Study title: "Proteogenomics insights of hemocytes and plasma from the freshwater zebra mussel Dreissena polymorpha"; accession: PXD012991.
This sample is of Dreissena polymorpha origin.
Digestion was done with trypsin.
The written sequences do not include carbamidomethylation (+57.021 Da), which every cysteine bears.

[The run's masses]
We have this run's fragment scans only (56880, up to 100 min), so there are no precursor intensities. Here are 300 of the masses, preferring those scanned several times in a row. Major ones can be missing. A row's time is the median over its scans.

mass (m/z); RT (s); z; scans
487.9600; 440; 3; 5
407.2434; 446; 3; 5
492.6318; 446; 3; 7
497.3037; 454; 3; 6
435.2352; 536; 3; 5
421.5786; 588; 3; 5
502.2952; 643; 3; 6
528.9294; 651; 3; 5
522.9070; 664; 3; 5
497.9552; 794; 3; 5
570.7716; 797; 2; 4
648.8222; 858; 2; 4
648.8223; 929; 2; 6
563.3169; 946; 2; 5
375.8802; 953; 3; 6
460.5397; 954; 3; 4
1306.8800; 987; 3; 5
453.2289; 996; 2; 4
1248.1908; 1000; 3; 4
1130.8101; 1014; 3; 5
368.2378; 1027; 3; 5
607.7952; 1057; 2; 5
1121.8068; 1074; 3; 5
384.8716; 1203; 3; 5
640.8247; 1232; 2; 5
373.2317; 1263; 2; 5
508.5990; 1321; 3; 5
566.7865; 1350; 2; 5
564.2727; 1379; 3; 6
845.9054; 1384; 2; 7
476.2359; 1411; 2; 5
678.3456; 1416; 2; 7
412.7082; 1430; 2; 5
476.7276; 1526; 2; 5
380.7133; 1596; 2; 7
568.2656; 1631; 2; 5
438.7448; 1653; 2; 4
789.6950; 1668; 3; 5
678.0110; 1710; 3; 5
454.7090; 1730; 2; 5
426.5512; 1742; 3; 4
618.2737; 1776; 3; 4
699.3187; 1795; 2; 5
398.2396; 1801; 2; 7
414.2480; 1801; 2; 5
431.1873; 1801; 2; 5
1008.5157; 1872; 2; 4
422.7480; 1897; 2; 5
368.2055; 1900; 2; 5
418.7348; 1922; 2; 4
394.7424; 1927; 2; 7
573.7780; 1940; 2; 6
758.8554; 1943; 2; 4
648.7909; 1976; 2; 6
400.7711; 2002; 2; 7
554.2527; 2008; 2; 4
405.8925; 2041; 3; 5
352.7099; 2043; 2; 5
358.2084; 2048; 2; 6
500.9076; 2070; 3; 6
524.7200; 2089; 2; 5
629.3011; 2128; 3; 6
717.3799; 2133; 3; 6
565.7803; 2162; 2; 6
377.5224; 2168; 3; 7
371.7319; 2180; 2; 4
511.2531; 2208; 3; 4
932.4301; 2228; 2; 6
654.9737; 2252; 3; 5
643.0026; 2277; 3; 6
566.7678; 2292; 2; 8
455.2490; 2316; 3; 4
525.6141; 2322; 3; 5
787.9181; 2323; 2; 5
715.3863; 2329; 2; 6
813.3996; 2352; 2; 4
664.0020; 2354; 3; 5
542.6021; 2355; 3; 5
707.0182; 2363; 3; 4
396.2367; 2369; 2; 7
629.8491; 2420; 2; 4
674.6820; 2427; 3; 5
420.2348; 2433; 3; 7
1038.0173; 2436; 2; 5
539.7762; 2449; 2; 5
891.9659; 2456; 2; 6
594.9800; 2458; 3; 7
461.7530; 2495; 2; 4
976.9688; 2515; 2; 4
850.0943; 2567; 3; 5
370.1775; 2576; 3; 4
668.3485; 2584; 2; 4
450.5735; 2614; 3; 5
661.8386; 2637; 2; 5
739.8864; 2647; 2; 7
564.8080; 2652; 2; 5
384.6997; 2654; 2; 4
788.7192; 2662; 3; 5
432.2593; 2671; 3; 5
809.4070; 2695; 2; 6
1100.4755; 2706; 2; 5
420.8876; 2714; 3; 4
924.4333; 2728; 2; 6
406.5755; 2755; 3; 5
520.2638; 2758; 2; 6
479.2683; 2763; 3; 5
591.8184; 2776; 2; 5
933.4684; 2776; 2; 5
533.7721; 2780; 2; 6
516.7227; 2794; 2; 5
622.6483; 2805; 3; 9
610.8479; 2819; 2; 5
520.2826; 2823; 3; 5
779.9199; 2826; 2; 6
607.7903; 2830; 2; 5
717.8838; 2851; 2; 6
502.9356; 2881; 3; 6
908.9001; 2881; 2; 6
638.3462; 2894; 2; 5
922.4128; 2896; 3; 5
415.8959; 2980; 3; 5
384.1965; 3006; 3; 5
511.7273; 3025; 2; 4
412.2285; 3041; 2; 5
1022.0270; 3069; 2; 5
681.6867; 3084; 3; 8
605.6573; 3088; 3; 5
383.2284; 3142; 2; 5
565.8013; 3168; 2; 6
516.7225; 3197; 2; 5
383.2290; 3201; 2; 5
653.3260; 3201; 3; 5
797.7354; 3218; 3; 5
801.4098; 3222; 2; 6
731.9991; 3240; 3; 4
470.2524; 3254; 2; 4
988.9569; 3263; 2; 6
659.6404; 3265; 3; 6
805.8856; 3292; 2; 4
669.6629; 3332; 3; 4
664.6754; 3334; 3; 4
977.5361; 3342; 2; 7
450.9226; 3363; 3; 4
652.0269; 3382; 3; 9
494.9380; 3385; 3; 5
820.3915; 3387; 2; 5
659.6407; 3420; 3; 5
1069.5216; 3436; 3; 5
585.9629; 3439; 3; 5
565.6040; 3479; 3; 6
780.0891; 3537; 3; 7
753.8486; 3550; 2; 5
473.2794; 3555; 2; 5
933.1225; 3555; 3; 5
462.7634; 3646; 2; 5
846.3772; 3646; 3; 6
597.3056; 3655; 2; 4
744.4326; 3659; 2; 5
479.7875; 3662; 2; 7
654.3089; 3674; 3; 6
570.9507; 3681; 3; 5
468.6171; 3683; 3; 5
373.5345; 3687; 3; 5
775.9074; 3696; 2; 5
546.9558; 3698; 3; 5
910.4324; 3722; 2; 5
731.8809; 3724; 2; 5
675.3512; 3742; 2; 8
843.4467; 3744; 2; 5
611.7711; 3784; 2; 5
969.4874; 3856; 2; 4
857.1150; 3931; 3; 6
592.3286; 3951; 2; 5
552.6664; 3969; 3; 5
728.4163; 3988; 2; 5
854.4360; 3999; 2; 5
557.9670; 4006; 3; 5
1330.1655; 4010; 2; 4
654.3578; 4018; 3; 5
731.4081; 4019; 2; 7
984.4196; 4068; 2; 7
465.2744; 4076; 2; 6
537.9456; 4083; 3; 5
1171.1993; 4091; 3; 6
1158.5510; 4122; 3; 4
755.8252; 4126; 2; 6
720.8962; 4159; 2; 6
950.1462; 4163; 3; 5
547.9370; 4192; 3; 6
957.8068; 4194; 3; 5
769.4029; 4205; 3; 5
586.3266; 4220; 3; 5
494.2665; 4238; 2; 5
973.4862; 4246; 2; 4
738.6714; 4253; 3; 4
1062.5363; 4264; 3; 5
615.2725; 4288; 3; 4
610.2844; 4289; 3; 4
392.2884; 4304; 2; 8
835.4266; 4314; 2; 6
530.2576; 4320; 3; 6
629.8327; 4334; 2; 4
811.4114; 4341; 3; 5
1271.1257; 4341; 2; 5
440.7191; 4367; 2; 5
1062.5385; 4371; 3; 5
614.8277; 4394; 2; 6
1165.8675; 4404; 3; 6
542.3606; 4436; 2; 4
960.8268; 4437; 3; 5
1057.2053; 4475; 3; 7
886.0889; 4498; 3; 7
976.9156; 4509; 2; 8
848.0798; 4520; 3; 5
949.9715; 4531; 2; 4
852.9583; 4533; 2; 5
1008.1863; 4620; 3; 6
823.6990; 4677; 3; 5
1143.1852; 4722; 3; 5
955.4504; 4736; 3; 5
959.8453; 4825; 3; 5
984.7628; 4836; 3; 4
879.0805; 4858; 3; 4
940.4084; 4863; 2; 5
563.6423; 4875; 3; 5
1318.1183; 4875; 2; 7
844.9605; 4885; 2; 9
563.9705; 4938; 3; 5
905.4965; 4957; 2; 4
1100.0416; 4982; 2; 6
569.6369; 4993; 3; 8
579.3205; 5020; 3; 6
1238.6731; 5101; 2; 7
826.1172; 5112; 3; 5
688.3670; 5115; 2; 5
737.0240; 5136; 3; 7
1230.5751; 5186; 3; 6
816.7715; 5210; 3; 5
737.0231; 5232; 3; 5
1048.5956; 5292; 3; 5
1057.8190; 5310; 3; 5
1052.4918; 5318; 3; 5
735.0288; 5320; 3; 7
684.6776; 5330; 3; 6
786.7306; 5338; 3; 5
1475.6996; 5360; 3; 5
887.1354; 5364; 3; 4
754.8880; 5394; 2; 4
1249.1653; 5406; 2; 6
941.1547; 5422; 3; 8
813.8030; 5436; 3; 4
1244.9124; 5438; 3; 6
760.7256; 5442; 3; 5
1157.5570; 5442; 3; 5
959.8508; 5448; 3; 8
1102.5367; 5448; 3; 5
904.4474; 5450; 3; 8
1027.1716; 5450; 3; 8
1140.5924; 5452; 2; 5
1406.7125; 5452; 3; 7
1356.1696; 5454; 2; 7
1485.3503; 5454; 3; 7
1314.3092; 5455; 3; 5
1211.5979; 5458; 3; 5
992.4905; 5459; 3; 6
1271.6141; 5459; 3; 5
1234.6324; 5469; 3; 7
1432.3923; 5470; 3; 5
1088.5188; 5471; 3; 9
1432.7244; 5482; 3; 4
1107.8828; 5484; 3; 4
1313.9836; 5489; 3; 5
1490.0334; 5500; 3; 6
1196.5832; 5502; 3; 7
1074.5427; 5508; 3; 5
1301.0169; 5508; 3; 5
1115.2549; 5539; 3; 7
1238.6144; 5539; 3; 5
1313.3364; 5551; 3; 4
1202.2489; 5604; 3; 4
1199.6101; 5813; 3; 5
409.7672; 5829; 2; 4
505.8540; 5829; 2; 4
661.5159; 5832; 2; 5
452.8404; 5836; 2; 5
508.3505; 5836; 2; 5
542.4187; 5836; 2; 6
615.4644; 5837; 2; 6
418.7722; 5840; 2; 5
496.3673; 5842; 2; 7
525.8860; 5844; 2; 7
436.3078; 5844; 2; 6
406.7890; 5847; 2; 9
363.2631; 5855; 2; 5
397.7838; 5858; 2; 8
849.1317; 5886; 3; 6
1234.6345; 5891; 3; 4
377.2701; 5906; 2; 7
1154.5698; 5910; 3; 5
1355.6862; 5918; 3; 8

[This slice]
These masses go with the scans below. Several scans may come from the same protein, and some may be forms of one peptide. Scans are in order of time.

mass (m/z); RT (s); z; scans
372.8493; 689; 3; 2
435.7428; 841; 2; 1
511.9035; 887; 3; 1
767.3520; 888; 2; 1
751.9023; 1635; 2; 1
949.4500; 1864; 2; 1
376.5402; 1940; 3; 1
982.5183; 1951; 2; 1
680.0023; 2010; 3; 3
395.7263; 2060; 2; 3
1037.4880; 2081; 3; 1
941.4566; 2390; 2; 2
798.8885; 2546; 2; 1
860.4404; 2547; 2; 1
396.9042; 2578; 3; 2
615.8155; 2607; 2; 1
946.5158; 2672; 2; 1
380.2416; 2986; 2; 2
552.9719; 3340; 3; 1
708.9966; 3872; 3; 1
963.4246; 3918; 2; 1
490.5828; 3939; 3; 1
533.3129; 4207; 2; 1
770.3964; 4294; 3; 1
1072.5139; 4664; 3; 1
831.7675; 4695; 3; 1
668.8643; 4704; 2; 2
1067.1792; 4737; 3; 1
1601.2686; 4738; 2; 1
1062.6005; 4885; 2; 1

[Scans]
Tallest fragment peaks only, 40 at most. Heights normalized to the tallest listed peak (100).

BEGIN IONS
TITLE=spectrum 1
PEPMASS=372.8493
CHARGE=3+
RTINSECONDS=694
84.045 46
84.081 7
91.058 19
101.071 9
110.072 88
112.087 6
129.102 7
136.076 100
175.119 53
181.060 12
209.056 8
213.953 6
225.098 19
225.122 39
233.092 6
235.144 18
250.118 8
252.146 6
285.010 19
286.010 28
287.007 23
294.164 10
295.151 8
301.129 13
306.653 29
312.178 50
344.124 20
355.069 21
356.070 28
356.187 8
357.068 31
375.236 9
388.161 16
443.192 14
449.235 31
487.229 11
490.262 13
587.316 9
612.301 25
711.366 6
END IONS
Annotation: {"y1": 175.12, "y2": 312.18, "y3": 449.24, "y3++": 225.12, "y4": 612.30, "y4++": 306.65, "y5": 711.37, "y5++": 356.19, "y2-NH3": 295.15, "b2-H2O": 225.10, "b3-H2O": 388.16, "b4-H2O": 487.23, "a1": 101.07, "int(YH)": 301.13, "Imm-Q-NH3": 84.05, "Imm-H": 110.07, "Imm-R-NH3": 112.09, "Imm-Y": 136.08}
Best hit: QNYVYHHR (prob. 99%)
Source protein: Dyp-type peroxidase C-terminal domain-containing protein (DPMN_065845, A0A9D4BSD4)

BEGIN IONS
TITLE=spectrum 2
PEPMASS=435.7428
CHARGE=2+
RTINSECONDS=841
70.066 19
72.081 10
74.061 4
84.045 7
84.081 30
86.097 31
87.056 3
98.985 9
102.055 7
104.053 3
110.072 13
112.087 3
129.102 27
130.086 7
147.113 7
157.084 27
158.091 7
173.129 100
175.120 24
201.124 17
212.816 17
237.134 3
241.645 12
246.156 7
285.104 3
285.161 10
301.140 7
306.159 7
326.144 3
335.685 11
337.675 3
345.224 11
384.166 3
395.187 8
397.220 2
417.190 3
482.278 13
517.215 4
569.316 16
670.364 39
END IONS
Annotation: {"y1": 175.12, "y2": 246.16, "y3": 345.22, "y4": 482.28, "y4++": 241.65, "y5": 569.32, "y5++": 285.16, "y6": 670.36, "y6++": 335.69, "b2": 201.12, "y1-NH3": 158.09, "a2": 173.13, "int(HV)": 237.13, "int(TSH)": 326.14, "Imm-V": 72.08, "Imm-T": 74.06, "Imm-L/I": 86.10, "Imm-H": 110.07, "Imm-R-NH3": 112.09}
Best hit: SITSHVAR (prob. 99%)
Source protein: Dyp-type peroxidase C-terminal domain-containing protein (DPMN_065845, A0A9D4BSD4)

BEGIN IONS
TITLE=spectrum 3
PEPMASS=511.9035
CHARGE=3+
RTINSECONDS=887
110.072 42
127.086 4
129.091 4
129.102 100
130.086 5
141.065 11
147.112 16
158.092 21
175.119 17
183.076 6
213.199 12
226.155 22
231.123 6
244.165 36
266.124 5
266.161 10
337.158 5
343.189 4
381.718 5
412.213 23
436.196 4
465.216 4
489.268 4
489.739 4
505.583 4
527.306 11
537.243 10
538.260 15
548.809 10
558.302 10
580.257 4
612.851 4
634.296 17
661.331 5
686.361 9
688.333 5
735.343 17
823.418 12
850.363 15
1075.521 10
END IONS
Annotation: {"y1": 175.12, "y3": 436.20, "y4": 537.24, "y5": 634.30, "y6": 735.34, "y7": 850.36, "y8++": 489.74, "y9": 1075.52, "y9++": 538.26, "a2": 158.09}
Best hit: NADSAPKDTPTTCR (prob. 99%)
Source protein: UDP-N-acetylglucosamine diphosphorylase (DPMN_012763, A0A9D4N328)

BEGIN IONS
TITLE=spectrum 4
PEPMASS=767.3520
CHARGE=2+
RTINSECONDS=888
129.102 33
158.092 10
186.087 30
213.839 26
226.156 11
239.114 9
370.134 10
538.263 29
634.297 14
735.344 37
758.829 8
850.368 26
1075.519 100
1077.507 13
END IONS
Same neutral mass as scan 3, in a different charge state and at about the same time. Shared peaks include that scan's y5, y6, y7, y9 and y9++.
Annotation: {"y5": 634.30, "y6": 735.34, "y7": 850.37, "y9": 1075.52, "y9++": 538.26, "b2": 186.09, "b4-H2O": 370.13, "a2": 158.09, "int(PK)": 226.16}
Best hit: NADSAPKDTPTTCR (prob. 90%)
Source protein: UDP-N-acetylglucosamine diphosphorylase (DPMN_012763, A0A9D4N328)

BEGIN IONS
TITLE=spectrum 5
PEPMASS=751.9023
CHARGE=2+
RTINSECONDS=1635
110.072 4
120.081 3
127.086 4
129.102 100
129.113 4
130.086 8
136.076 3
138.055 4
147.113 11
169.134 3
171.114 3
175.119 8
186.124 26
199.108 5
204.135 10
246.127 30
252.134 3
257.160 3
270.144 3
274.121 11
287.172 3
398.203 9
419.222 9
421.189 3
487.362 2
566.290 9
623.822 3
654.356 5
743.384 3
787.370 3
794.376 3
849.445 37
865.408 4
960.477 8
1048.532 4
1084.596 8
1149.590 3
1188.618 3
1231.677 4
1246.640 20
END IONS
Annotation: {"y1": 147.11, "y2": 204.14, "y4": 419.22, "y5": 566.29, "y8": 849.45, "y10": 1048.53, "y11": 1149.59, "y12": 1246.64, "y12++": 623.82, "b3": 257.16, "b7": 654.36, "y1-H2O": 129.10, "y1-NH3": 130.09, "y2-H2O": 186.12, "y9-NH3": 960.48, "prec-NH3++": 743.38, "int(PTA-H2O)": 252.13, "int(PTA)": 270.14, "int(PTAQ)": 398.20, "Imm-F": 120.08}
Best hit: AGKPTAQPSVFSQGK (prob. 99%)
Source protein: Dyp-type peroxidase C-terminal domain-containing protein (DPMN_065845, A0A9D4BSD4)

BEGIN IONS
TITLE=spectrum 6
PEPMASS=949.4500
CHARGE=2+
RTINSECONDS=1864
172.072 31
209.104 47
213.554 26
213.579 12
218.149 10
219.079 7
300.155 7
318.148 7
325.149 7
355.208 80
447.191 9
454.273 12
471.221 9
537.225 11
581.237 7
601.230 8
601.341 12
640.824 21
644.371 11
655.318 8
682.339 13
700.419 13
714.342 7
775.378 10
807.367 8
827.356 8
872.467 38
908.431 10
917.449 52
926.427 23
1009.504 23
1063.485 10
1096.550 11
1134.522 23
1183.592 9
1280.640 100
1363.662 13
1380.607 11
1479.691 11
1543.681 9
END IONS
Annotation: {"y2": 218.15, "y3": 355.21, "y4": 454.27, "y5": 601.34, "y6": 700.42, "y8": 872.47, "y9": 1009.50, "y10": 1096.55, "y11": 1183.59, "y12": 1280.64, "y12++": 640.82, "y13++": 714.34, "y15++": 807.37, "b2": 172.07, "b5": 471.22, "b15": 1543.68, "y13-CH4SO++": 682.34, "y15-CH4SO++": 775.38, "b4-NH3": 325.15, "b6-NH3": 601.23, "b15-CH4SO": 1479.69, "prec-CH4SO++": 917.45, "int(HA)": 209.10, "int(LGE)": 300.16, "int(LGEM[Oxidation])": 447.19}
Best hit: GNLGEM[Oxidation]PSSHGDVFVHAK (prob. 99%)
Source protein: Dyp-type peroxidase C-terminal domain-containing protein (DPMN_065845, A0A9D4BSD4)

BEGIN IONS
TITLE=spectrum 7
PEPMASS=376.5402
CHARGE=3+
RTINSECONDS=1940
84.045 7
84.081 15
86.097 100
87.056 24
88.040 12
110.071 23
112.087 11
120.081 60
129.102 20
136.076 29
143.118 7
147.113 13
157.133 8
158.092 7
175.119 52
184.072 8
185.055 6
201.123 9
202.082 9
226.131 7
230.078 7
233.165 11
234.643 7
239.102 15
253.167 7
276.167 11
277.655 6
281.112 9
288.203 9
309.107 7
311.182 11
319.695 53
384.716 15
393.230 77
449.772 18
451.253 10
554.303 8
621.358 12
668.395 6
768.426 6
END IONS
Annotation: {"y1": 175.12, "y3++": 234.64, "y5++": 319.70, "y6++": 393.23, "y7++": 449.77, "b2": 230.08, "y1-NH3": 158.09, "y3-NH3": 451.25, "y3-NH3++": 226.13, "y5-NH3": 621.36, "y5-NH3++": 311.18, "y6-NH3": 768.43, "y6-NH3++": 384.72, "a1": 87.06, "a2": 202.08, "Imm-L/I": 86.10, "Imm-D": 88.04, "Imm-H": 110.07, "Imm-R-NH3": 112.09, "Imm-F": 120.08}
Best hit: NDLFGLHRR (prob. 99%)
Source protein: UDP-N-acetylglucosamine diphosphorylase (DPMN_012763, A0A9D4N328)

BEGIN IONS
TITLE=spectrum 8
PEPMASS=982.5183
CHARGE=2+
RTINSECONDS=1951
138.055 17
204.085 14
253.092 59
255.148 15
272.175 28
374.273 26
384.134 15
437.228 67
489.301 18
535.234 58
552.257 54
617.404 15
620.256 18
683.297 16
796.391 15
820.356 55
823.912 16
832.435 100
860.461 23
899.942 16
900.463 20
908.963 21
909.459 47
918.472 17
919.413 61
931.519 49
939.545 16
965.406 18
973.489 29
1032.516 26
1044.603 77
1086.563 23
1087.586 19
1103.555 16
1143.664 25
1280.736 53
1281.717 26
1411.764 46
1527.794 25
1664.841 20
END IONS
Annotation: {"y3": 374.27, "y4": 489.30, "y5": 617.40, "y8": 931.52, "y9": 1044.60, "y10": 1143.66, "y11": 1280.74, "y12": 1411.76, "y14++": 832.44, "b3": 437.23, "b4": 552.26, "b5": 683.30, "b6": 820.36, "b7": 919.41, "b8": 1032.52, "b9": 1103.56, "b15++": 908.96, "y14-NH3++": 823.91, "b15-H2O++": 899.94, "b15-NH3++": 900.46, "a2": 272.18, "prec-NH3++": 973.49, "int(HD)": 253.09, "int(HDM)": 384.13, "b15++ iso1": 909.46}
Best hit: WIHDMHVIANEKDKVK with an M+1 precursor (prob. 99%)
Source protein: Dyp-type peroxidase C-terminal domain-containing protein (DPMN_065845, A0A9D4BSD4)

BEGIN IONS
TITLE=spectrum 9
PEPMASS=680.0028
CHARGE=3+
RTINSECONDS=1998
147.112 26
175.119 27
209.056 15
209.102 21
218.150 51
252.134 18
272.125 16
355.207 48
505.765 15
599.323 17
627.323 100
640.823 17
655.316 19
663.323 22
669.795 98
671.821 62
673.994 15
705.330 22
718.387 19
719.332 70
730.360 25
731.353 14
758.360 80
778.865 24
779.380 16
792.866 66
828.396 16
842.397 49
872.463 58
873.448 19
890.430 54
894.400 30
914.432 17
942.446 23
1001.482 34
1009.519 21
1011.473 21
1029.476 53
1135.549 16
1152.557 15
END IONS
Compared with scan 6, this peptide measures about 140.10 Da heavier. Recurring here: scan 6's y2, y3, y8, y9 and y12++.
Annotation: {"y1": 147.11, "y2": 218.15, "y3": 355.21, "y8": 872.46, "y9": 1009.52, "y12++": 640.82, "b6": 627.32, "b7": 758.36, "b9": 942.45, "b10": 1029.48, "b13++": 669.80, "b14++": 719.33, "b15++": 792.87, "b16++": 842.40, "b10-H2O": 1011.47, "a6": 599.32, "a10": 1001.48, "prec-H2O+++": 673.99, "int(HA)": 209.10, "int(PSS)": 272.13}
Best hit: RGNLGEMPSSHGDVFVHAK (prob. 99%)
Source protein: Dyp-type peroxidase C-terminal domain-containing protein (DPMN_065845, A0A9D4BSD4)

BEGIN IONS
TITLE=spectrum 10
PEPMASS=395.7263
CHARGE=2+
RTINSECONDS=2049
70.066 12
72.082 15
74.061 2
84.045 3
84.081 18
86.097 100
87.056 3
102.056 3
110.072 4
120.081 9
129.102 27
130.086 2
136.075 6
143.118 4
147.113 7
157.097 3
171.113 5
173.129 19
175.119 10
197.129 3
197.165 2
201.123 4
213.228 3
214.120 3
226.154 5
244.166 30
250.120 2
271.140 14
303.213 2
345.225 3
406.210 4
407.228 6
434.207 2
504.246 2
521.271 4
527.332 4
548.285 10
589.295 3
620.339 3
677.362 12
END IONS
Annotation: {"y1": 147.11, "y2": 244.17, "y3": 407.23, "y4": 521.27, "y5": 620.34, "y6": 677.36, "b2": 171.11, "y1-H2O": 129.10, "y1-NH3": 130.09, "y2-H2O": 226.15, "y4-NH3": 504.25, "a2": 143.12, "int(GV)": 157.10, "int(VN)": 214.12, "int(GVN)": 271.14, "Imm-P": 70.07, "Imm-V": 72.08, "Imm-K-NH3": 84.08, "Imm-L/I": 86.10, "Imm-N": 87.06, "Imm-Y": 136.08}
Best hit: LGVNYPK (prob. 99%)
Source protein: UDP-N-acetylglucosamine diphosphorylase (DPMN_012763, A0A9D4N328)

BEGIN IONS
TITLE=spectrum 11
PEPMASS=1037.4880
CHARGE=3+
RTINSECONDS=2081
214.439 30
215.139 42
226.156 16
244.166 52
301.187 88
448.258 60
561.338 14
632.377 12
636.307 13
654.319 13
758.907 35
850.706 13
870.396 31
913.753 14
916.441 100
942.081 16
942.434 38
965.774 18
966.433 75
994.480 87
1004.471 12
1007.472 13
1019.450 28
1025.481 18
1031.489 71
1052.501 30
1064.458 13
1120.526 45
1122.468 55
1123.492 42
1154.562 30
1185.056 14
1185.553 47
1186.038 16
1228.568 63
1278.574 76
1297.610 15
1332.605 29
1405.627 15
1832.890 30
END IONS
Annotation: none made
Best hit: unidentified

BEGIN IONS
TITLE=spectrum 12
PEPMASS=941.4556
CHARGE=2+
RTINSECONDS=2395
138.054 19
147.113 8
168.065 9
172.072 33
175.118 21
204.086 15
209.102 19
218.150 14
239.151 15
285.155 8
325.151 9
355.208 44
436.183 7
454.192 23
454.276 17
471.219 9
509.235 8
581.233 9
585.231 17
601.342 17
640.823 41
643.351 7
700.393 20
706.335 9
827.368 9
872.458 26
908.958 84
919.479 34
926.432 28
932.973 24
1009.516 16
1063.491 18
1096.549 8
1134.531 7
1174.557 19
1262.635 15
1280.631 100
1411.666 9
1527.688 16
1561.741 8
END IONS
Compared with scan 6, the neutral mass is about 15.99 Da lighter. Shared peaks include that scan's y3, y4, y5, y8, y9, y10, y12 and y12++. Moved by the same mass, divided by the ion's charge: that scan's b15 to 1527.69, y13++ to 706.34.
Annotation: {"y1": 147.11, "y2": 218.15, "y3": 355.21, "y4": 454.28, "y5": 601.34, "y8": 872.46, "y9": 1009.52, "y10": 1096.55, "y12": 1280.63, "y12++": 640.82, "y13": 1411.67, "y13++": 706.34, "b2": 172.07, "b3": 285.16, "b5": 471.22, "b15": 1527.69, "y12-H2O": 1262.64, "b4-NH3": 325.15, "b5-NH3": 454.19, "b6-NH3": 585.23, "int(HA)": 209.10, "int(PSSHGD)": 581.23}
Best hit: GNLGEMPSSHGDVFVHAK (prob. 90%)
Source protein: Dyp-type peroxidase C-terminal domain-containing protein (DPMN_065845, A0A9D4BSD4)

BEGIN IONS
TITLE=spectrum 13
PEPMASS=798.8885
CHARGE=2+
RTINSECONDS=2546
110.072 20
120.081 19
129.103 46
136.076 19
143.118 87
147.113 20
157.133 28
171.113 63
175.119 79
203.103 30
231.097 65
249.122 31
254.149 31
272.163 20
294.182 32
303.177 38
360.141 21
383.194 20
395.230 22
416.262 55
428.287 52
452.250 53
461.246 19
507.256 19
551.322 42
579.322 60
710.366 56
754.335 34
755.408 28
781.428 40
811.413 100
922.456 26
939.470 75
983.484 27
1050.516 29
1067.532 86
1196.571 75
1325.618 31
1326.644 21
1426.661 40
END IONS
Annotation: {"y1": 175.12, "y2": 303.18, "y3": 416.26, "y4": 579.32, "y5": 710.37, "y6": 811.41, "y7": 939.47, "y8": 1067.53, "y9": 1196.57, "y10": 1325.62, "y11": 1426.66, "b2": 171.11, "b3": 272.16, "b3-H2O": 254.15, "b4-H2O": 383.19, "a2": 143.12, "int(TE-CO)": 203.10, "int(TE)": 231.10, "int(TEE)": 360.14, "Imm-Y": 136.08}
Best hit: AVTEEQQTMYLQR (prob. 99%)
Source protein: Signal recognition particle subunit SRP68 (DPMN_025743, A0A9D4RC41)

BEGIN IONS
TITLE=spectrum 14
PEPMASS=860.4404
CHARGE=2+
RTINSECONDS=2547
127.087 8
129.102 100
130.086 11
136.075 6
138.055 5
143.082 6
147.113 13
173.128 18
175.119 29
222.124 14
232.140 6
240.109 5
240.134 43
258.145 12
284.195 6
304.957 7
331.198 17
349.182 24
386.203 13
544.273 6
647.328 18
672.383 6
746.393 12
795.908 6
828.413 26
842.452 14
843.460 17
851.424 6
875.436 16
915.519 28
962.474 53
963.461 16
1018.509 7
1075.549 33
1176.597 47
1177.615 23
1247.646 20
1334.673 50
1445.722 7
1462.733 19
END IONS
Annotation: {"y1": 175.12, "y2": 232.14, "y5": 647.33, "y6": 746.39, "y7": 875.44, "y8": 962.47, "y9": 1075.55, "y10": 1176.60, "y11": 1247.65, "y12": 1334.67, "y13": 1462.73, "y14++": 795.91, "b2": 258.15, "b3": 386.20, "b5": 544.27, "y13-NH3": 1445.72, "b2-H2O": 240.13, "b8-NH3": 828.41, "prec-H2O++": 851.42}
Best hit: EKQSATLSEVTWQGR (prob. 99%)
Source protein: Signal recognition particle subunit SRP68 (DPMN_025743, A0A9D4RC41)

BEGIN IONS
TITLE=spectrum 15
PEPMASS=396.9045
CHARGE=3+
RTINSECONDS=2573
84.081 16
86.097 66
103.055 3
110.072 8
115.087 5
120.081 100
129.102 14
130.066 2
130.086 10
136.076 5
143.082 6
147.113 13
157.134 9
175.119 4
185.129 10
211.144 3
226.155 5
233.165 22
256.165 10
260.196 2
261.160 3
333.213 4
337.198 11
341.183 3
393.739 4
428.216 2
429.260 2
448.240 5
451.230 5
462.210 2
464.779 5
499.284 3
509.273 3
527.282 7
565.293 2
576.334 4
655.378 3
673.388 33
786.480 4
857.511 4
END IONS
Annotation: {"y1": 147.11, "y3": 333.21, "y4": 448.24, "y5": 576.33, "y6": 673.39, "y6++": 337.20, "y7": 786.48, "y7++": 393.74, "y8": 857.51, "y8++": 429.26, "y9++": 464.78, "b2": 261.16, "y1-H2O": 129.10, "y1-NH3": 130.09, "y6-H2O": 655.38, "a2": 233.17, "int(AA-CO)": 115.09, "int(AA)": 143.08, "int(LA-CO)": 157.13, "int(LA)": 185.13, "int(LP)": 211.14, "int(PK)": 226.16, "int(LAA)": 256.17, "int(PKD)": 341.18, "int(PKDS)": 428.22, "int(PKDSV)": 527.28, "Imm-K-NH3": 84.08, "Imm-L/I": 86.10, "Imm-F": 120.08}
Best hit: FLAALPKDSVK (prob. 99%)
Source protein: Dyp-type peroxidase C-terminal domain-containing protein (DPMN_065845, A0A9D4BSD4)

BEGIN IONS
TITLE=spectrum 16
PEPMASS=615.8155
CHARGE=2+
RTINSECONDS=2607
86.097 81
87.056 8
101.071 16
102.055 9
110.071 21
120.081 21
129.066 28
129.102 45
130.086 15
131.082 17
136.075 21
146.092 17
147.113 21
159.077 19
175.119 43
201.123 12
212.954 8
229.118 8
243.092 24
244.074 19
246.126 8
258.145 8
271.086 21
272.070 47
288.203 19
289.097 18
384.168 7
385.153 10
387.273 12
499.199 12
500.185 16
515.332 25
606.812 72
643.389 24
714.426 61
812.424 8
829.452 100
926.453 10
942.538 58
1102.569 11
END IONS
Annotation: {"y1": 175.12, "y2": 288.20, "y3": 387.27, "y4": 515.33, "y5": 643.39, "y6": 714.43, "y7": 829.45, "y8": 942.54, "y9": 1102.57, "b2": 289.10, "y7-NH3": 812.42, "b2-H2O": 271.09, "b2-NH3": 272.07, "b3-H2O": 384.17, "b3-NH3": 385.15, "b4-H2O": 499.20, "b4-NH3": 500.19, "a1": 101.07, "prec-H2O++": 606.81, "int(ID-CO)": 201.12, "int(ID)": 229.12, "Imm-L/I": 86.10}
Best hit: QCIDAQQVLR (prob. 99%)
Source protein: Signal recognition particle subunit SRP68 (DPMN_025743, A0A9D4RC41)

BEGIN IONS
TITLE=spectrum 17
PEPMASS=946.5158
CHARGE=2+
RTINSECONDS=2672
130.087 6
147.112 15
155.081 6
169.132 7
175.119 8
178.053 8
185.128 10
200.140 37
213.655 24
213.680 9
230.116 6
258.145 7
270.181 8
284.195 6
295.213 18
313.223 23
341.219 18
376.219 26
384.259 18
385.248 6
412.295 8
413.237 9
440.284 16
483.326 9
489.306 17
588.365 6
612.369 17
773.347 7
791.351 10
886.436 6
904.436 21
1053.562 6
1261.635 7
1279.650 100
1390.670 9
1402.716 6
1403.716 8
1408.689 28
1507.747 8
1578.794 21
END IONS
Annotation: {"y1": 147.11, "y3": 376.22, "y4": 489.31, "y5": 588.37, "y12": 1279.65, "y13": 1408.69, "y14": 1507.75, "y15": 1578.79, "b2": 200.14, "b3": 313.22, "b4": 384.26, "b5": 483.33, "b6": 612.37, "b11": 1053.56, "b14": 1402.72, "y1-NH3": 130.09, "y2-NH3": 258.15, "y12-H2O": 1261.64, "y13-H2O": 1390.67, "b3-H2O": 295.21, "int(IA)": 185.13, "int(IAV)": 284.20, "int(IAVE)": 413.24, "b14 iso1": 1403.72}
Best hit: AKIAVEPETGGSYVITQK with an M+1 precursor (prob. 99%)
Source protein: Dyp-type peroxidase C-terminal domain-containing protein (DPMN_065845, A0A9D4BSD4)

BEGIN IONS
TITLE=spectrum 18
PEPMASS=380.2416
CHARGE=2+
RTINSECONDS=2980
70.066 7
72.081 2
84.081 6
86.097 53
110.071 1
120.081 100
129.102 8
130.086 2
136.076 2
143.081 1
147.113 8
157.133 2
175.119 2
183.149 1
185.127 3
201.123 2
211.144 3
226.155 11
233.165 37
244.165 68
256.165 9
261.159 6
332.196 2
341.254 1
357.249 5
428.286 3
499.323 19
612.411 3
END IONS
Against scan 15, this peptide measures about 429.22 Da lighter. Shared peaks include that scan's b2 and y1. Shifted by that mass: that scan's y6 to 244.17 (y2 here), y7 to 357.25 (y3 here), y8 to 428.29 (y4 here).
Annotation: {"y1": 147.11, "y2": 244.17, "y3": 357.25, "y4": 428.29, "y5": 499.32, "y6": 612.41, "b2": 261.16, "b3": 332.20, "y1-H2O": 129.10, "y1-NH3": 130.09, "y2-H2O": 226.16, "a2": 233.17, "int(AA)": 143.08, "int(LA-CO)": 157.13, "int(LP-CO)": 183.15, "int(LA)": 185.13, "int(LP)": 211.14, "int(LAA)": 256.17, "Imm-P": 70.07, "Imm-K-NH3": 84.08, "Imm-L/I": 86.10, "Imm-F": 120.08}
Best hit: FLAALPK (prob. 99%)
Source protein: Dyp-type peroxidase C-terminal domain-containing protein (DPMN_065845, A0A9D4BSD4)

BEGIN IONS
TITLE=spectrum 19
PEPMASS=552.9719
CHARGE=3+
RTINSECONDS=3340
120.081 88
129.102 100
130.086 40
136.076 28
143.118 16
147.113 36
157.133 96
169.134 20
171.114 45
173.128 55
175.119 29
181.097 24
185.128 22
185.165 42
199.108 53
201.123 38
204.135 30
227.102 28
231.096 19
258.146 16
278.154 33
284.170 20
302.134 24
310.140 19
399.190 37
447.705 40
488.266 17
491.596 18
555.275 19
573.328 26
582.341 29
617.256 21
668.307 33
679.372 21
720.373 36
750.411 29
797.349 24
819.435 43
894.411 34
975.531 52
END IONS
Annotation: {"y1": 147.11, "y2": 204.14, "y6": 720.37, "y7": 819.44, "y9": 975.53, "y9++": 488.27, "y11++": 573.33, "y14+++": 491.60, "b2": 185.13, "y1-H2O": 129.10, "y1-NH3": 130.09, "y13-H2O++": 679.37, "a2": 157.13, "int(TEA)": 302.13, "int(PTEA)": 399.19, "int(PTEAVG)": 555.28}
Best hit: ALPTEAVGVVCKVEGK (prob. 90%)
Source protein: UDP-N-acetylglucosamine diphosphorylase (DPMN_012763, A0A9D4N328)

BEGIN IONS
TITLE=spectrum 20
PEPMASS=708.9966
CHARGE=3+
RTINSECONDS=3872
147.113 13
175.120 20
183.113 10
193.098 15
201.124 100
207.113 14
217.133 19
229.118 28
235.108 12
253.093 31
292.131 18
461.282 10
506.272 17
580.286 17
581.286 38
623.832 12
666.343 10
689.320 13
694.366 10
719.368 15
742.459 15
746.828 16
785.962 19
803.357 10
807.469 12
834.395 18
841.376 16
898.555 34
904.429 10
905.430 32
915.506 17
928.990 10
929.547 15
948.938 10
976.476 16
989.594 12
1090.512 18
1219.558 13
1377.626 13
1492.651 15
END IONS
Annotation: none made
Best hit: no peptide assigned

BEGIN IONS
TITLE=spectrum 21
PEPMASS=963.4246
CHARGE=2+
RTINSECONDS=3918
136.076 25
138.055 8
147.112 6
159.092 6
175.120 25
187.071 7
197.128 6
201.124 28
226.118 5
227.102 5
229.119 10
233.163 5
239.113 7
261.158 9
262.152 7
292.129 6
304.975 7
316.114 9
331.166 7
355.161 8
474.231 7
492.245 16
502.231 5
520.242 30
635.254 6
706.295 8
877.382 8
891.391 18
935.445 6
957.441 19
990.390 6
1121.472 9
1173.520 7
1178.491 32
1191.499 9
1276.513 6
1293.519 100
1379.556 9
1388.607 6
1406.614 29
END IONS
Annotation: {"y1": 175.12, "y2": 262.15, "y5": 635.25, "y6": 706.30, "y8": 891.39, "y10": 1121.47, "y11": 1178.49, "y12": 1293.52, "y13": 1406.61, "b2": 229.12, "b5": 520.24, "y12-NH3": 1276.51, "y13-H2O": 1388.61, "b4-H2O": 355.16, "b5-H2O": 502.23, "a2": 201.12, "a5": 492.25, "int(FI-CO)": 233.16, "int(FI)": 261.16, "int(SGF)": 292.13}
Best hit: DLSGFIDGTENAAD[Methyl]EDSR (prob. 80%) / DLSGFIDGTENAADED[Methyl]SR (prob. 5%)
Source protein: Dyp-type peroxidase C-terminal domain-containing protein (DPMN_065845, A0A9D4BSD4)

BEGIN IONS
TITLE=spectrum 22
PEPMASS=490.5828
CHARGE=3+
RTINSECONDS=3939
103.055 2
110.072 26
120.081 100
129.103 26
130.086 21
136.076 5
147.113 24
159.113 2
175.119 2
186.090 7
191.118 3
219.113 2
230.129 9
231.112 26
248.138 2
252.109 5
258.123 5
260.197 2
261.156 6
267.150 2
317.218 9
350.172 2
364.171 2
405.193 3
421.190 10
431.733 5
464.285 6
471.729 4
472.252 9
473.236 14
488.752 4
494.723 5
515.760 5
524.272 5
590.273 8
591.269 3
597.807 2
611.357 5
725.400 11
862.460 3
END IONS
Annotation: {"y1": 147.11, "y2": 260.20, "y3": 317.22, "y3++": 159.11, "y4": 464.29, "y5": 611.36, "y6": 725.40, "y7": 862.46, "y7++": 431.73, "y8++": 488.75, "y9++": 524.27, "y10++": 597.81, "y1-H2O": 129.10, "y1-NH3": 130.09, "y9-NH3++": 515.76, "b2-H2O": 258.12, "b3-H2O": 405.19, "b5-H2O": 590.27, "b6-H2O++": 364.17, "b7-H2O++": 421.19, "b8-H2O++": 494.72, "a2": 248.14, "int(FA-CO)": 191.12, "int(FA)": 219.11, "int(NH)": 252.11, "Imm-H": 110.07, "Imm-F": 120.08}
Best hit: QFFANHNFFGLK (prob. 99%)
Source protein: UDP-N-acetylglucosamine diphosphorylase (DPMN_012763, A0A9D4N328)

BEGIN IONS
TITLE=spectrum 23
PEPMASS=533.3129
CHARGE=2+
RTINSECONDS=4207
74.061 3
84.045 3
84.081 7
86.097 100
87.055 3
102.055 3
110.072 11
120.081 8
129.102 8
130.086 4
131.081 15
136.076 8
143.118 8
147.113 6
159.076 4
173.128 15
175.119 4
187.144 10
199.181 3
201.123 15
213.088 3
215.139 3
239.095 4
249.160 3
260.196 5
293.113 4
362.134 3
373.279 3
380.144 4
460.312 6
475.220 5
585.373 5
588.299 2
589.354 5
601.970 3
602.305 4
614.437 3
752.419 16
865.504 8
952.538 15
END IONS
Annotation: {"y1": 147.11, "y2": 260.20, "y3": 373.28, "y4": 460.31, "y5": 589.35, "y6": 752.42, "y7": 865.50, "y8": 952.54, "b2": 201.12, "y1-H2O": 129.10, "y1-NH3": 130.09, "b5-H2O": 588.30, "a2": 173.13, "int(YE)": 293.11, "int(YES-H2O)": 362.13, "int(YES)": 380.14, "Imm-E-H2O": 84.05, "Imm-K-NH3": 84.08, "Imm-L/I": 86.10, "Imm-E": 102.06, "Imm-Y": 136.08}
Best hit: ISIYESLLK (prob. 99%)
Source protein: Signal recognition particle subunit SRP68 (DPMN_025743, A0A9D4RC41)

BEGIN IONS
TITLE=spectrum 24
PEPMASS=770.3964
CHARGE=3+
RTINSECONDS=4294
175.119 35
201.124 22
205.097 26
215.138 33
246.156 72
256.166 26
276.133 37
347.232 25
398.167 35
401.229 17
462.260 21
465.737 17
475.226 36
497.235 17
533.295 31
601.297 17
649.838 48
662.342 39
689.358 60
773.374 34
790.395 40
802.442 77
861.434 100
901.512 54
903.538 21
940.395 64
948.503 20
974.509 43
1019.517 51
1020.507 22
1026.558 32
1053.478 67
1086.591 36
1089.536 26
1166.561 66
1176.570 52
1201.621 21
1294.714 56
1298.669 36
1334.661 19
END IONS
Annotation: {"y3": 347.23, "y4": 462.26, "y5": 533.30, "y6": 662.34, "y7": 790.40, "y9": 974.51, "y10": 1089.54, "y11": 1176.57, "b3": 256.17, "b8": 861.43, "b10": 1019.52, "b13": 1334.66, "y7-NH3": 773.37, "b9-H2O++": 465.74, "b12-H2O": 1201.62}
Best hit: AAIYKGEQSALSDLAQEADSLK with an M+1 precursor (prob. 99%)
Source protein: Signal recognition particle subunit SRP68 (DPMN_025743, A0A9D4RC41)

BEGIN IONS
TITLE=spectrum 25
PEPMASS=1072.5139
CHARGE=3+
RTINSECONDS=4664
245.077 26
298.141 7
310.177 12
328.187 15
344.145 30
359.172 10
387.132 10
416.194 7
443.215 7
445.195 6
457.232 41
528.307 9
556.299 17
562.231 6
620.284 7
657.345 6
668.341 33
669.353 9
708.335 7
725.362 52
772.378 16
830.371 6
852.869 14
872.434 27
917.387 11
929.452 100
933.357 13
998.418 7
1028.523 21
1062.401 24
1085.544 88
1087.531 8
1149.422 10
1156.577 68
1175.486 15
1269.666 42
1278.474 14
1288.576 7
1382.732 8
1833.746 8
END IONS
Annotation: {"y2": 310.18, "y5": 668.34, "y6": 725.36, "y7": 872.43, "y8": 929.45, "y9": 1028.52, "y10": 1085.54, "y11": 1156.58, "y12": 1269.67, "b3": 328.19, "b4": 457.23, "b5": 556.30, "b6": 657.35, "b7": 772.38, "b15++": 852.87, "b16++": 917.39, "y6-NH3": 708.34, "a5": 528.31, "int(DE)": 245.08, "int(VDE)": 344.15, "int(PNF)": 359.17, "int(FGPN)": 416.19, "int(VDEV)": 443.22, "int(DEVT)": 445.20}
Best hit: LVDEVTDPTM[Oxidation]KDDNDEILAGVGFGPNFYK (prob. 90%)
Source protein: Dyp-type peroxidase C-terminal domain-containing protein (DPMN_065845, A0A9D4BSD4)

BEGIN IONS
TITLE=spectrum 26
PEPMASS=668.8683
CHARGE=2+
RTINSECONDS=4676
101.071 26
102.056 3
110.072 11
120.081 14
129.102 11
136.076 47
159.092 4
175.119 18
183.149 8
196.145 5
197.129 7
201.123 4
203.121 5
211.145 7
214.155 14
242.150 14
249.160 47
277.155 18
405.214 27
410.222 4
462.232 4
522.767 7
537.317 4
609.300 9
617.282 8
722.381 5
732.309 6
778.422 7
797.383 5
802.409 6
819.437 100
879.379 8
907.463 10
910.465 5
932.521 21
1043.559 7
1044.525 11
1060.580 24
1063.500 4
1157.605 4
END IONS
Annotation: {"y1": 175.12, "y4": 462.23, "y5": 609.30, "y6": 722.38, "y7": 819.44, "y7++": 410.22, "y8": 932.52, "y9": 1060.58, "b2": 277.16, "b3": 405.21, "y7-NH3": 802.41, "y9-NH3": 1043.56, "a2": 249.16, "int(LP-CO)": 183.15, "int(LP)": 211.15, "int(IQ-CO)": 214.16, "int(IQ)": 242.15, "Imm-Q": 101.07, "Imm-E": 102.06, "Imm-F": 120.08, "Imm-Y": 136.08}
Best hit: YIQLPLFSAER (prob. 99%)
Source protein: Signal recognition particle subunit SRP68 (DPMN_025743, A0A9D4RC41)
Probably co-isolated: MVVTGAAAEIALFDACNPR [z=3] - y5 617.28, y6 732.31, y7 879.38, y9 1063.50

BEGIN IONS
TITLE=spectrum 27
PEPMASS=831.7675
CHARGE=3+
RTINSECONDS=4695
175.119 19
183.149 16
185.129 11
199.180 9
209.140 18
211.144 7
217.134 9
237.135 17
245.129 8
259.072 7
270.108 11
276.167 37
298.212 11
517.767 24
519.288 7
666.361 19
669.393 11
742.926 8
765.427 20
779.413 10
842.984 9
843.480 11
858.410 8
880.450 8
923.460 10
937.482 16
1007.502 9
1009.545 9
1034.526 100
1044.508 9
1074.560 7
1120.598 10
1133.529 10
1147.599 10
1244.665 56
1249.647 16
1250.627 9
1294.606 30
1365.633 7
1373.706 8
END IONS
Annotation: {"y1": 175.12, "y2": 276.17, "y5": 519.29, "y6": 666.36, "y7": 765.43, "y8": 880.45, "y9": 937.48, "y10": 1034.53, "y10++": 517.77, "y11": 1147.60, "y12": 1244.67, "y13": 1373.71, "b2": 237.14, "b7": 779.41, "b9": 1007.50, "b10": 1120.60, "b11": 1249.65, "a2": 209.14, "int(PL-CO)": 183.15, "int(PL)": 211.14, "int(PGD)": 270.11}
Best hit: HVADKLDDLLEPLPGDVFGSVTR (prob. 99%)
Source protein: UDP-N-acetylglucosamine diphosphorylase (DPMN_012763, A0A9D4N328)

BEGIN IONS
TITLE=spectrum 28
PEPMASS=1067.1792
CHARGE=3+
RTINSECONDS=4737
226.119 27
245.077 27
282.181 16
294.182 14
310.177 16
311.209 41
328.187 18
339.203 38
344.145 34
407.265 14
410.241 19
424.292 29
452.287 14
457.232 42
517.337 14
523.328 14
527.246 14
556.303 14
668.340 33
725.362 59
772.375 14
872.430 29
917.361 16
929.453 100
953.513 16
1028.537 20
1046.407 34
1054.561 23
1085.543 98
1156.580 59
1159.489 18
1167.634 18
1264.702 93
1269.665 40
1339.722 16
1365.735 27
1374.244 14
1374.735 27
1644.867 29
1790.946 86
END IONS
Relative to scan 25, the neutral mass is about 16.00 Da lighter. The peaks in common include that scan's y2, y5, y6, y7, y8, y10, y11 and y12.
Annotation: {"y2": 310.18, "y5": 668.34, "y6": 725.36, "y7": 872.43, "y8": 929.45, "y10": 1085.54, "y11": 1156.58, "y12": 1269.67, "b3": 328.19, "b4": 457.23, "b5": 556.30, "b7": 772.38, "y13-NH3": 1365.74, "int(DE)": 245.08, "int(VDE)": 344.15}
Best hit: LVDEVTDPTMKDDNDEILAGVGFGPNFYK (prob. 90%)
Source protein: Dyp-type peroxidase C-terminal domain-containing protein (DPMN_065845, A0A9D4BSD4)

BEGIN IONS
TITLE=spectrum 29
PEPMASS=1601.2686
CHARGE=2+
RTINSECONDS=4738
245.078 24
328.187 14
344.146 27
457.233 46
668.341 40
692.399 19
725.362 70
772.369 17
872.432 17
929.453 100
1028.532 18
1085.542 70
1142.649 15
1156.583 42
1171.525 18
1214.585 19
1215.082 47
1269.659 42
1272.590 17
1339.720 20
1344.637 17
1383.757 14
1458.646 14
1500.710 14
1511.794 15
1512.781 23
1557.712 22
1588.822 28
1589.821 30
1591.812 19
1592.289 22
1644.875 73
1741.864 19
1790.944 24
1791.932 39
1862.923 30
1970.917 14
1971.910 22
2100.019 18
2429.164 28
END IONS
Annotation: {"y5": 668.34, "y6": 725.36, "y7": 872.43, "y8": 929.45, "y9": 1028.53, "y10": 1085.54, "y11": 1156.58, "y12": 1269.66, "y14": 1511.79, "y16": 1741.86, "y18": 1971.91, "y19": 2100.02, "y22": 2429.16, "y22++": 1215.08, "y23++": 1272.59, "b3": 328.19, "b4": 457.23, "b7": 772.37, "b12": 1344.64, "int(DE)": 245.08, "int(VDE)": 344.15}
Best hit: LVDEVTDPTMKDDN[Deamidated]DEILAGVGFGPNFYK with an M+1 precursor (prob. 75%) / LVDEVTDPTMKDDNDEILAGVGFGPNFYK with an M+2 precursor (prob. 10%)
Source protein: Dyp-type peroxidase C-terminal domain-containing protein (DPMN_065845, A0A9D4BSD4)

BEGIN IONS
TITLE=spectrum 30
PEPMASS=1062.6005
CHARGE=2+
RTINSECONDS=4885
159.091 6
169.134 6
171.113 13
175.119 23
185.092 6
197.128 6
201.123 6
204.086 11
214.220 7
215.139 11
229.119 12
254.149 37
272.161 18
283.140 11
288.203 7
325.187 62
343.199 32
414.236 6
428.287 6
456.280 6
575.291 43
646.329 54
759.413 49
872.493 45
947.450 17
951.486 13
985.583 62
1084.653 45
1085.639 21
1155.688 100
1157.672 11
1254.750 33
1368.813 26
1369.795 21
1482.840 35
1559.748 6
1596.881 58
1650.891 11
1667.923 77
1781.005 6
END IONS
Annotation: {"y1": 175.12, "y6": 575.29, "y7": 646.33, "y8": 759.41, "y9": 872.49, "y10": 985.58, "y11": 1084.65, "y12": 1155.69, "y13": 1254.75, "y15": 1482.84, "y16": 1596.88, "y17": 1667.92, "y18": 1781.01, "b2": 171.11, "b3": 272.16, "b4": 343.20, "b5": 456.28, "y17-NH3": 1650.89, "b3-H2O": 254.15, "b4-H2O": 325.19, "b10-NH3": 951.49, "a5": 428.29, "int(LT-H2O)": 197.13, "int(LT)": 215.14}
Best hit: GLTAIANNNVAVLLLAGGQGTR with an M+1 precursor (prob. 99%)
Source protein: UDP-N-acetylglucosamine diphosphorylase (DPMN_012763, A0A9D4N328)

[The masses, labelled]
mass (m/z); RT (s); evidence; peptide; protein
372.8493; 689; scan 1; QNYVYHHR; Dyp-type peroxidase C-terminal domain-containing protein (A0A9D4BSD4)
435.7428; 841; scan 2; SITSHVAR; Dyp-type peroxidase C-terminal domain-containing protein (A0A9D4BSD4)
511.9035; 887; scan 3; NADSAPKDTPTTCR; UDP-N-acetylglucosamine diphosphorylase (A0A9D4N328)
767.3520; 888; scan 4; NADSAPKDTPTTCR; UDP-N-acetylglucosamine diphosphorylase (A0A9D4N328)
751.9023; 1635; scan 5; AGKPTAQPSVFSQGK; Dyp-type peroxidase C-terminal domain-containing protein (A0A9D4BSD4)
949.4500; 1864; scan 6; GNLGEM[Oxidation]PSSHGDVFVHAK; Dyp-type peroxidase C-terminal domain-containing protein (A0A9D4BSD4)
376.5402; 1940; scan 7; NDLFGLHRR; UDP-N-acetylglucosamine diphosphorylase (A0A9D4N328)
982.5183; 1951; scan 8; WIHDMHVIANEKDKVK with an M+1 precursor; Dyp-type peroxidase C-terminal domain-containing protein (A0A9D4BSD4)
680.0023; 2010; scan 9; RGNLGEMPSSHGDVFVHAK; Dyp-type peroxidase C-terminal domain-containing protein (A0A9D4BSD4)
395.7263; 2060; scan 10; LGVNYPK; UDP-N-acetylglucosamine diphosphorylase (A0A9D4N328)
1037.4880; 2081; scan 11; unlabelled; -
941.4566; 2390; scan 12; GNLGEMPSSHGDVFVHAK; Dyp-type peroxidase C-terminal domain-containing protein (A0A9D4BSD4)
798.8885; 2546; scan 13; AVTEEQQTMYLQR; Signal recognition particle subunit SRP68 (A0A9D4RC41)
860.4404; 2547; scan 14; EKQSATLSEVTWQGR; Signal recognition particle subunit SRP68 (A0A9D4RC41)
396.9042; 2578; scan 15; FLAALPKDSVK; Dyp-type peroxidase C-terminal domain-containing protein (A0A9D4BSD4)
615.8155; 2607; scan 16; QCIDAQQVLR; Signal recognition particle subunit SRP68 (A0A9D4RC41)
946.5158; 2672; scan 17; AKIAVEPETGGSYVITQK with an M+1 precursor; Dyp-type peroxidase C-terminal domain-containing protein (A0A9D4BSD4)
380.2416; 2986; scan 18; FLAALPK; Dyp-type peroxidase C-terminal domain-containing protein (A0A9D4BSD4)
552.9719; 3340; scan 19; ALPTEAVGVVCKVEGK; UDP-N-acetylglucosamine diphosphorylase (A0A9D4N328)
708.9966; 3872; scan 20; unlabelled; -
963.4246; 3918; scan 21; DLSGFIDGTENAAD[Methyl]EDSR (site uncertain); Dyp-type peroxidase C-terminal domain-containing protein (A0A9D4BSD4)
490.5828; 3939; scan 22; QFFANHNFFGLK; UDP-N-acetylglucosamine diphosphorylase (A0A9D4N328)
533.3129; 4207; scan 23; ISIYESLLK; Signal recognition particle subunit SRP68 (A0A9D4RC41)
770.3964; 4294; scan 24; AAIYKGEQSALSDLAQEADSLK with an M+1 precursor; Signal recognition particle subunit SRP68 (A0A9D4RC41)
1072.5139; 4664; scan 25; LVDEVTDPTM[Oxidation]KDDNDEILAGVGFGPNFYK; Dyp-type peroxidase C-terminal domain-containing protein (A0A9D4BSD4)
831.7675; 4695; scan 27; HVADKLDDLLEPLPGDVFGSVTR; UDP-N-acetylglucosamine diphosphorylase (A0A9D4N328)
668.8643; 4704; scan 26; YIQLPLFSAER; Signal recognition particle subunit SRP68 (A0A9D4RC41)
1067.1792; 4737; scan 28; LVDEVTDPTMKDDNDEILAGVGFGPNFYK; Dyp-type peroxidase C-terminal domain-containing protein (A0A9D4BSD4)
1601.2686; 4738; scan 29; LVDEVTDPTMKDDN[Deamidated]DEILAGVGFGPNFYK with an M+1 precursor (uncertain); Dyp-type peroxidase C-terminal domain-containing protein (A0A9D4BSD4)
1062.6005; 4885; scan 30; GLTAIANNNVAVLLLAGGQGTR with an M+1 precursor; UDP-N-acetylglucosamine diphosphorylase (A0A9D4N328)

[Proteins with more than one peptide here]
- Scans 1, 2, 5, 6, 8, 9, 12, 15, 17, 18, 21, 25, 28 and 29: 11 peptides of Dyp-type peroxidase C-terminal domain-containing protein (DPMN_065845, A0A9D4BSD4). These scans cover residues 77-91, 120-148, 156-182, 196-206, 221-272 and 290-297 of its 384 residues.
- Scans 3, 4, 7, 10, 19, 22, 27 and 30: 7 peptides of UDP-N-acetylglucosamine diphosphorylase (DPMN_012763, A0A9D4N328). These scans cover residues 88-110, 123-151, 205-216, 312-327 and 438-460 of its 548 residues.
- Scans 13, 14, 16, 23, 24 and 26: 6 peptides of Signal recognition particle subunit SRP68 (DPMN_025743, A0A9D4RC41). These scans cover residues 48-58, 149-161, 210-224, 257-275 and 429-450 of its 554 residues.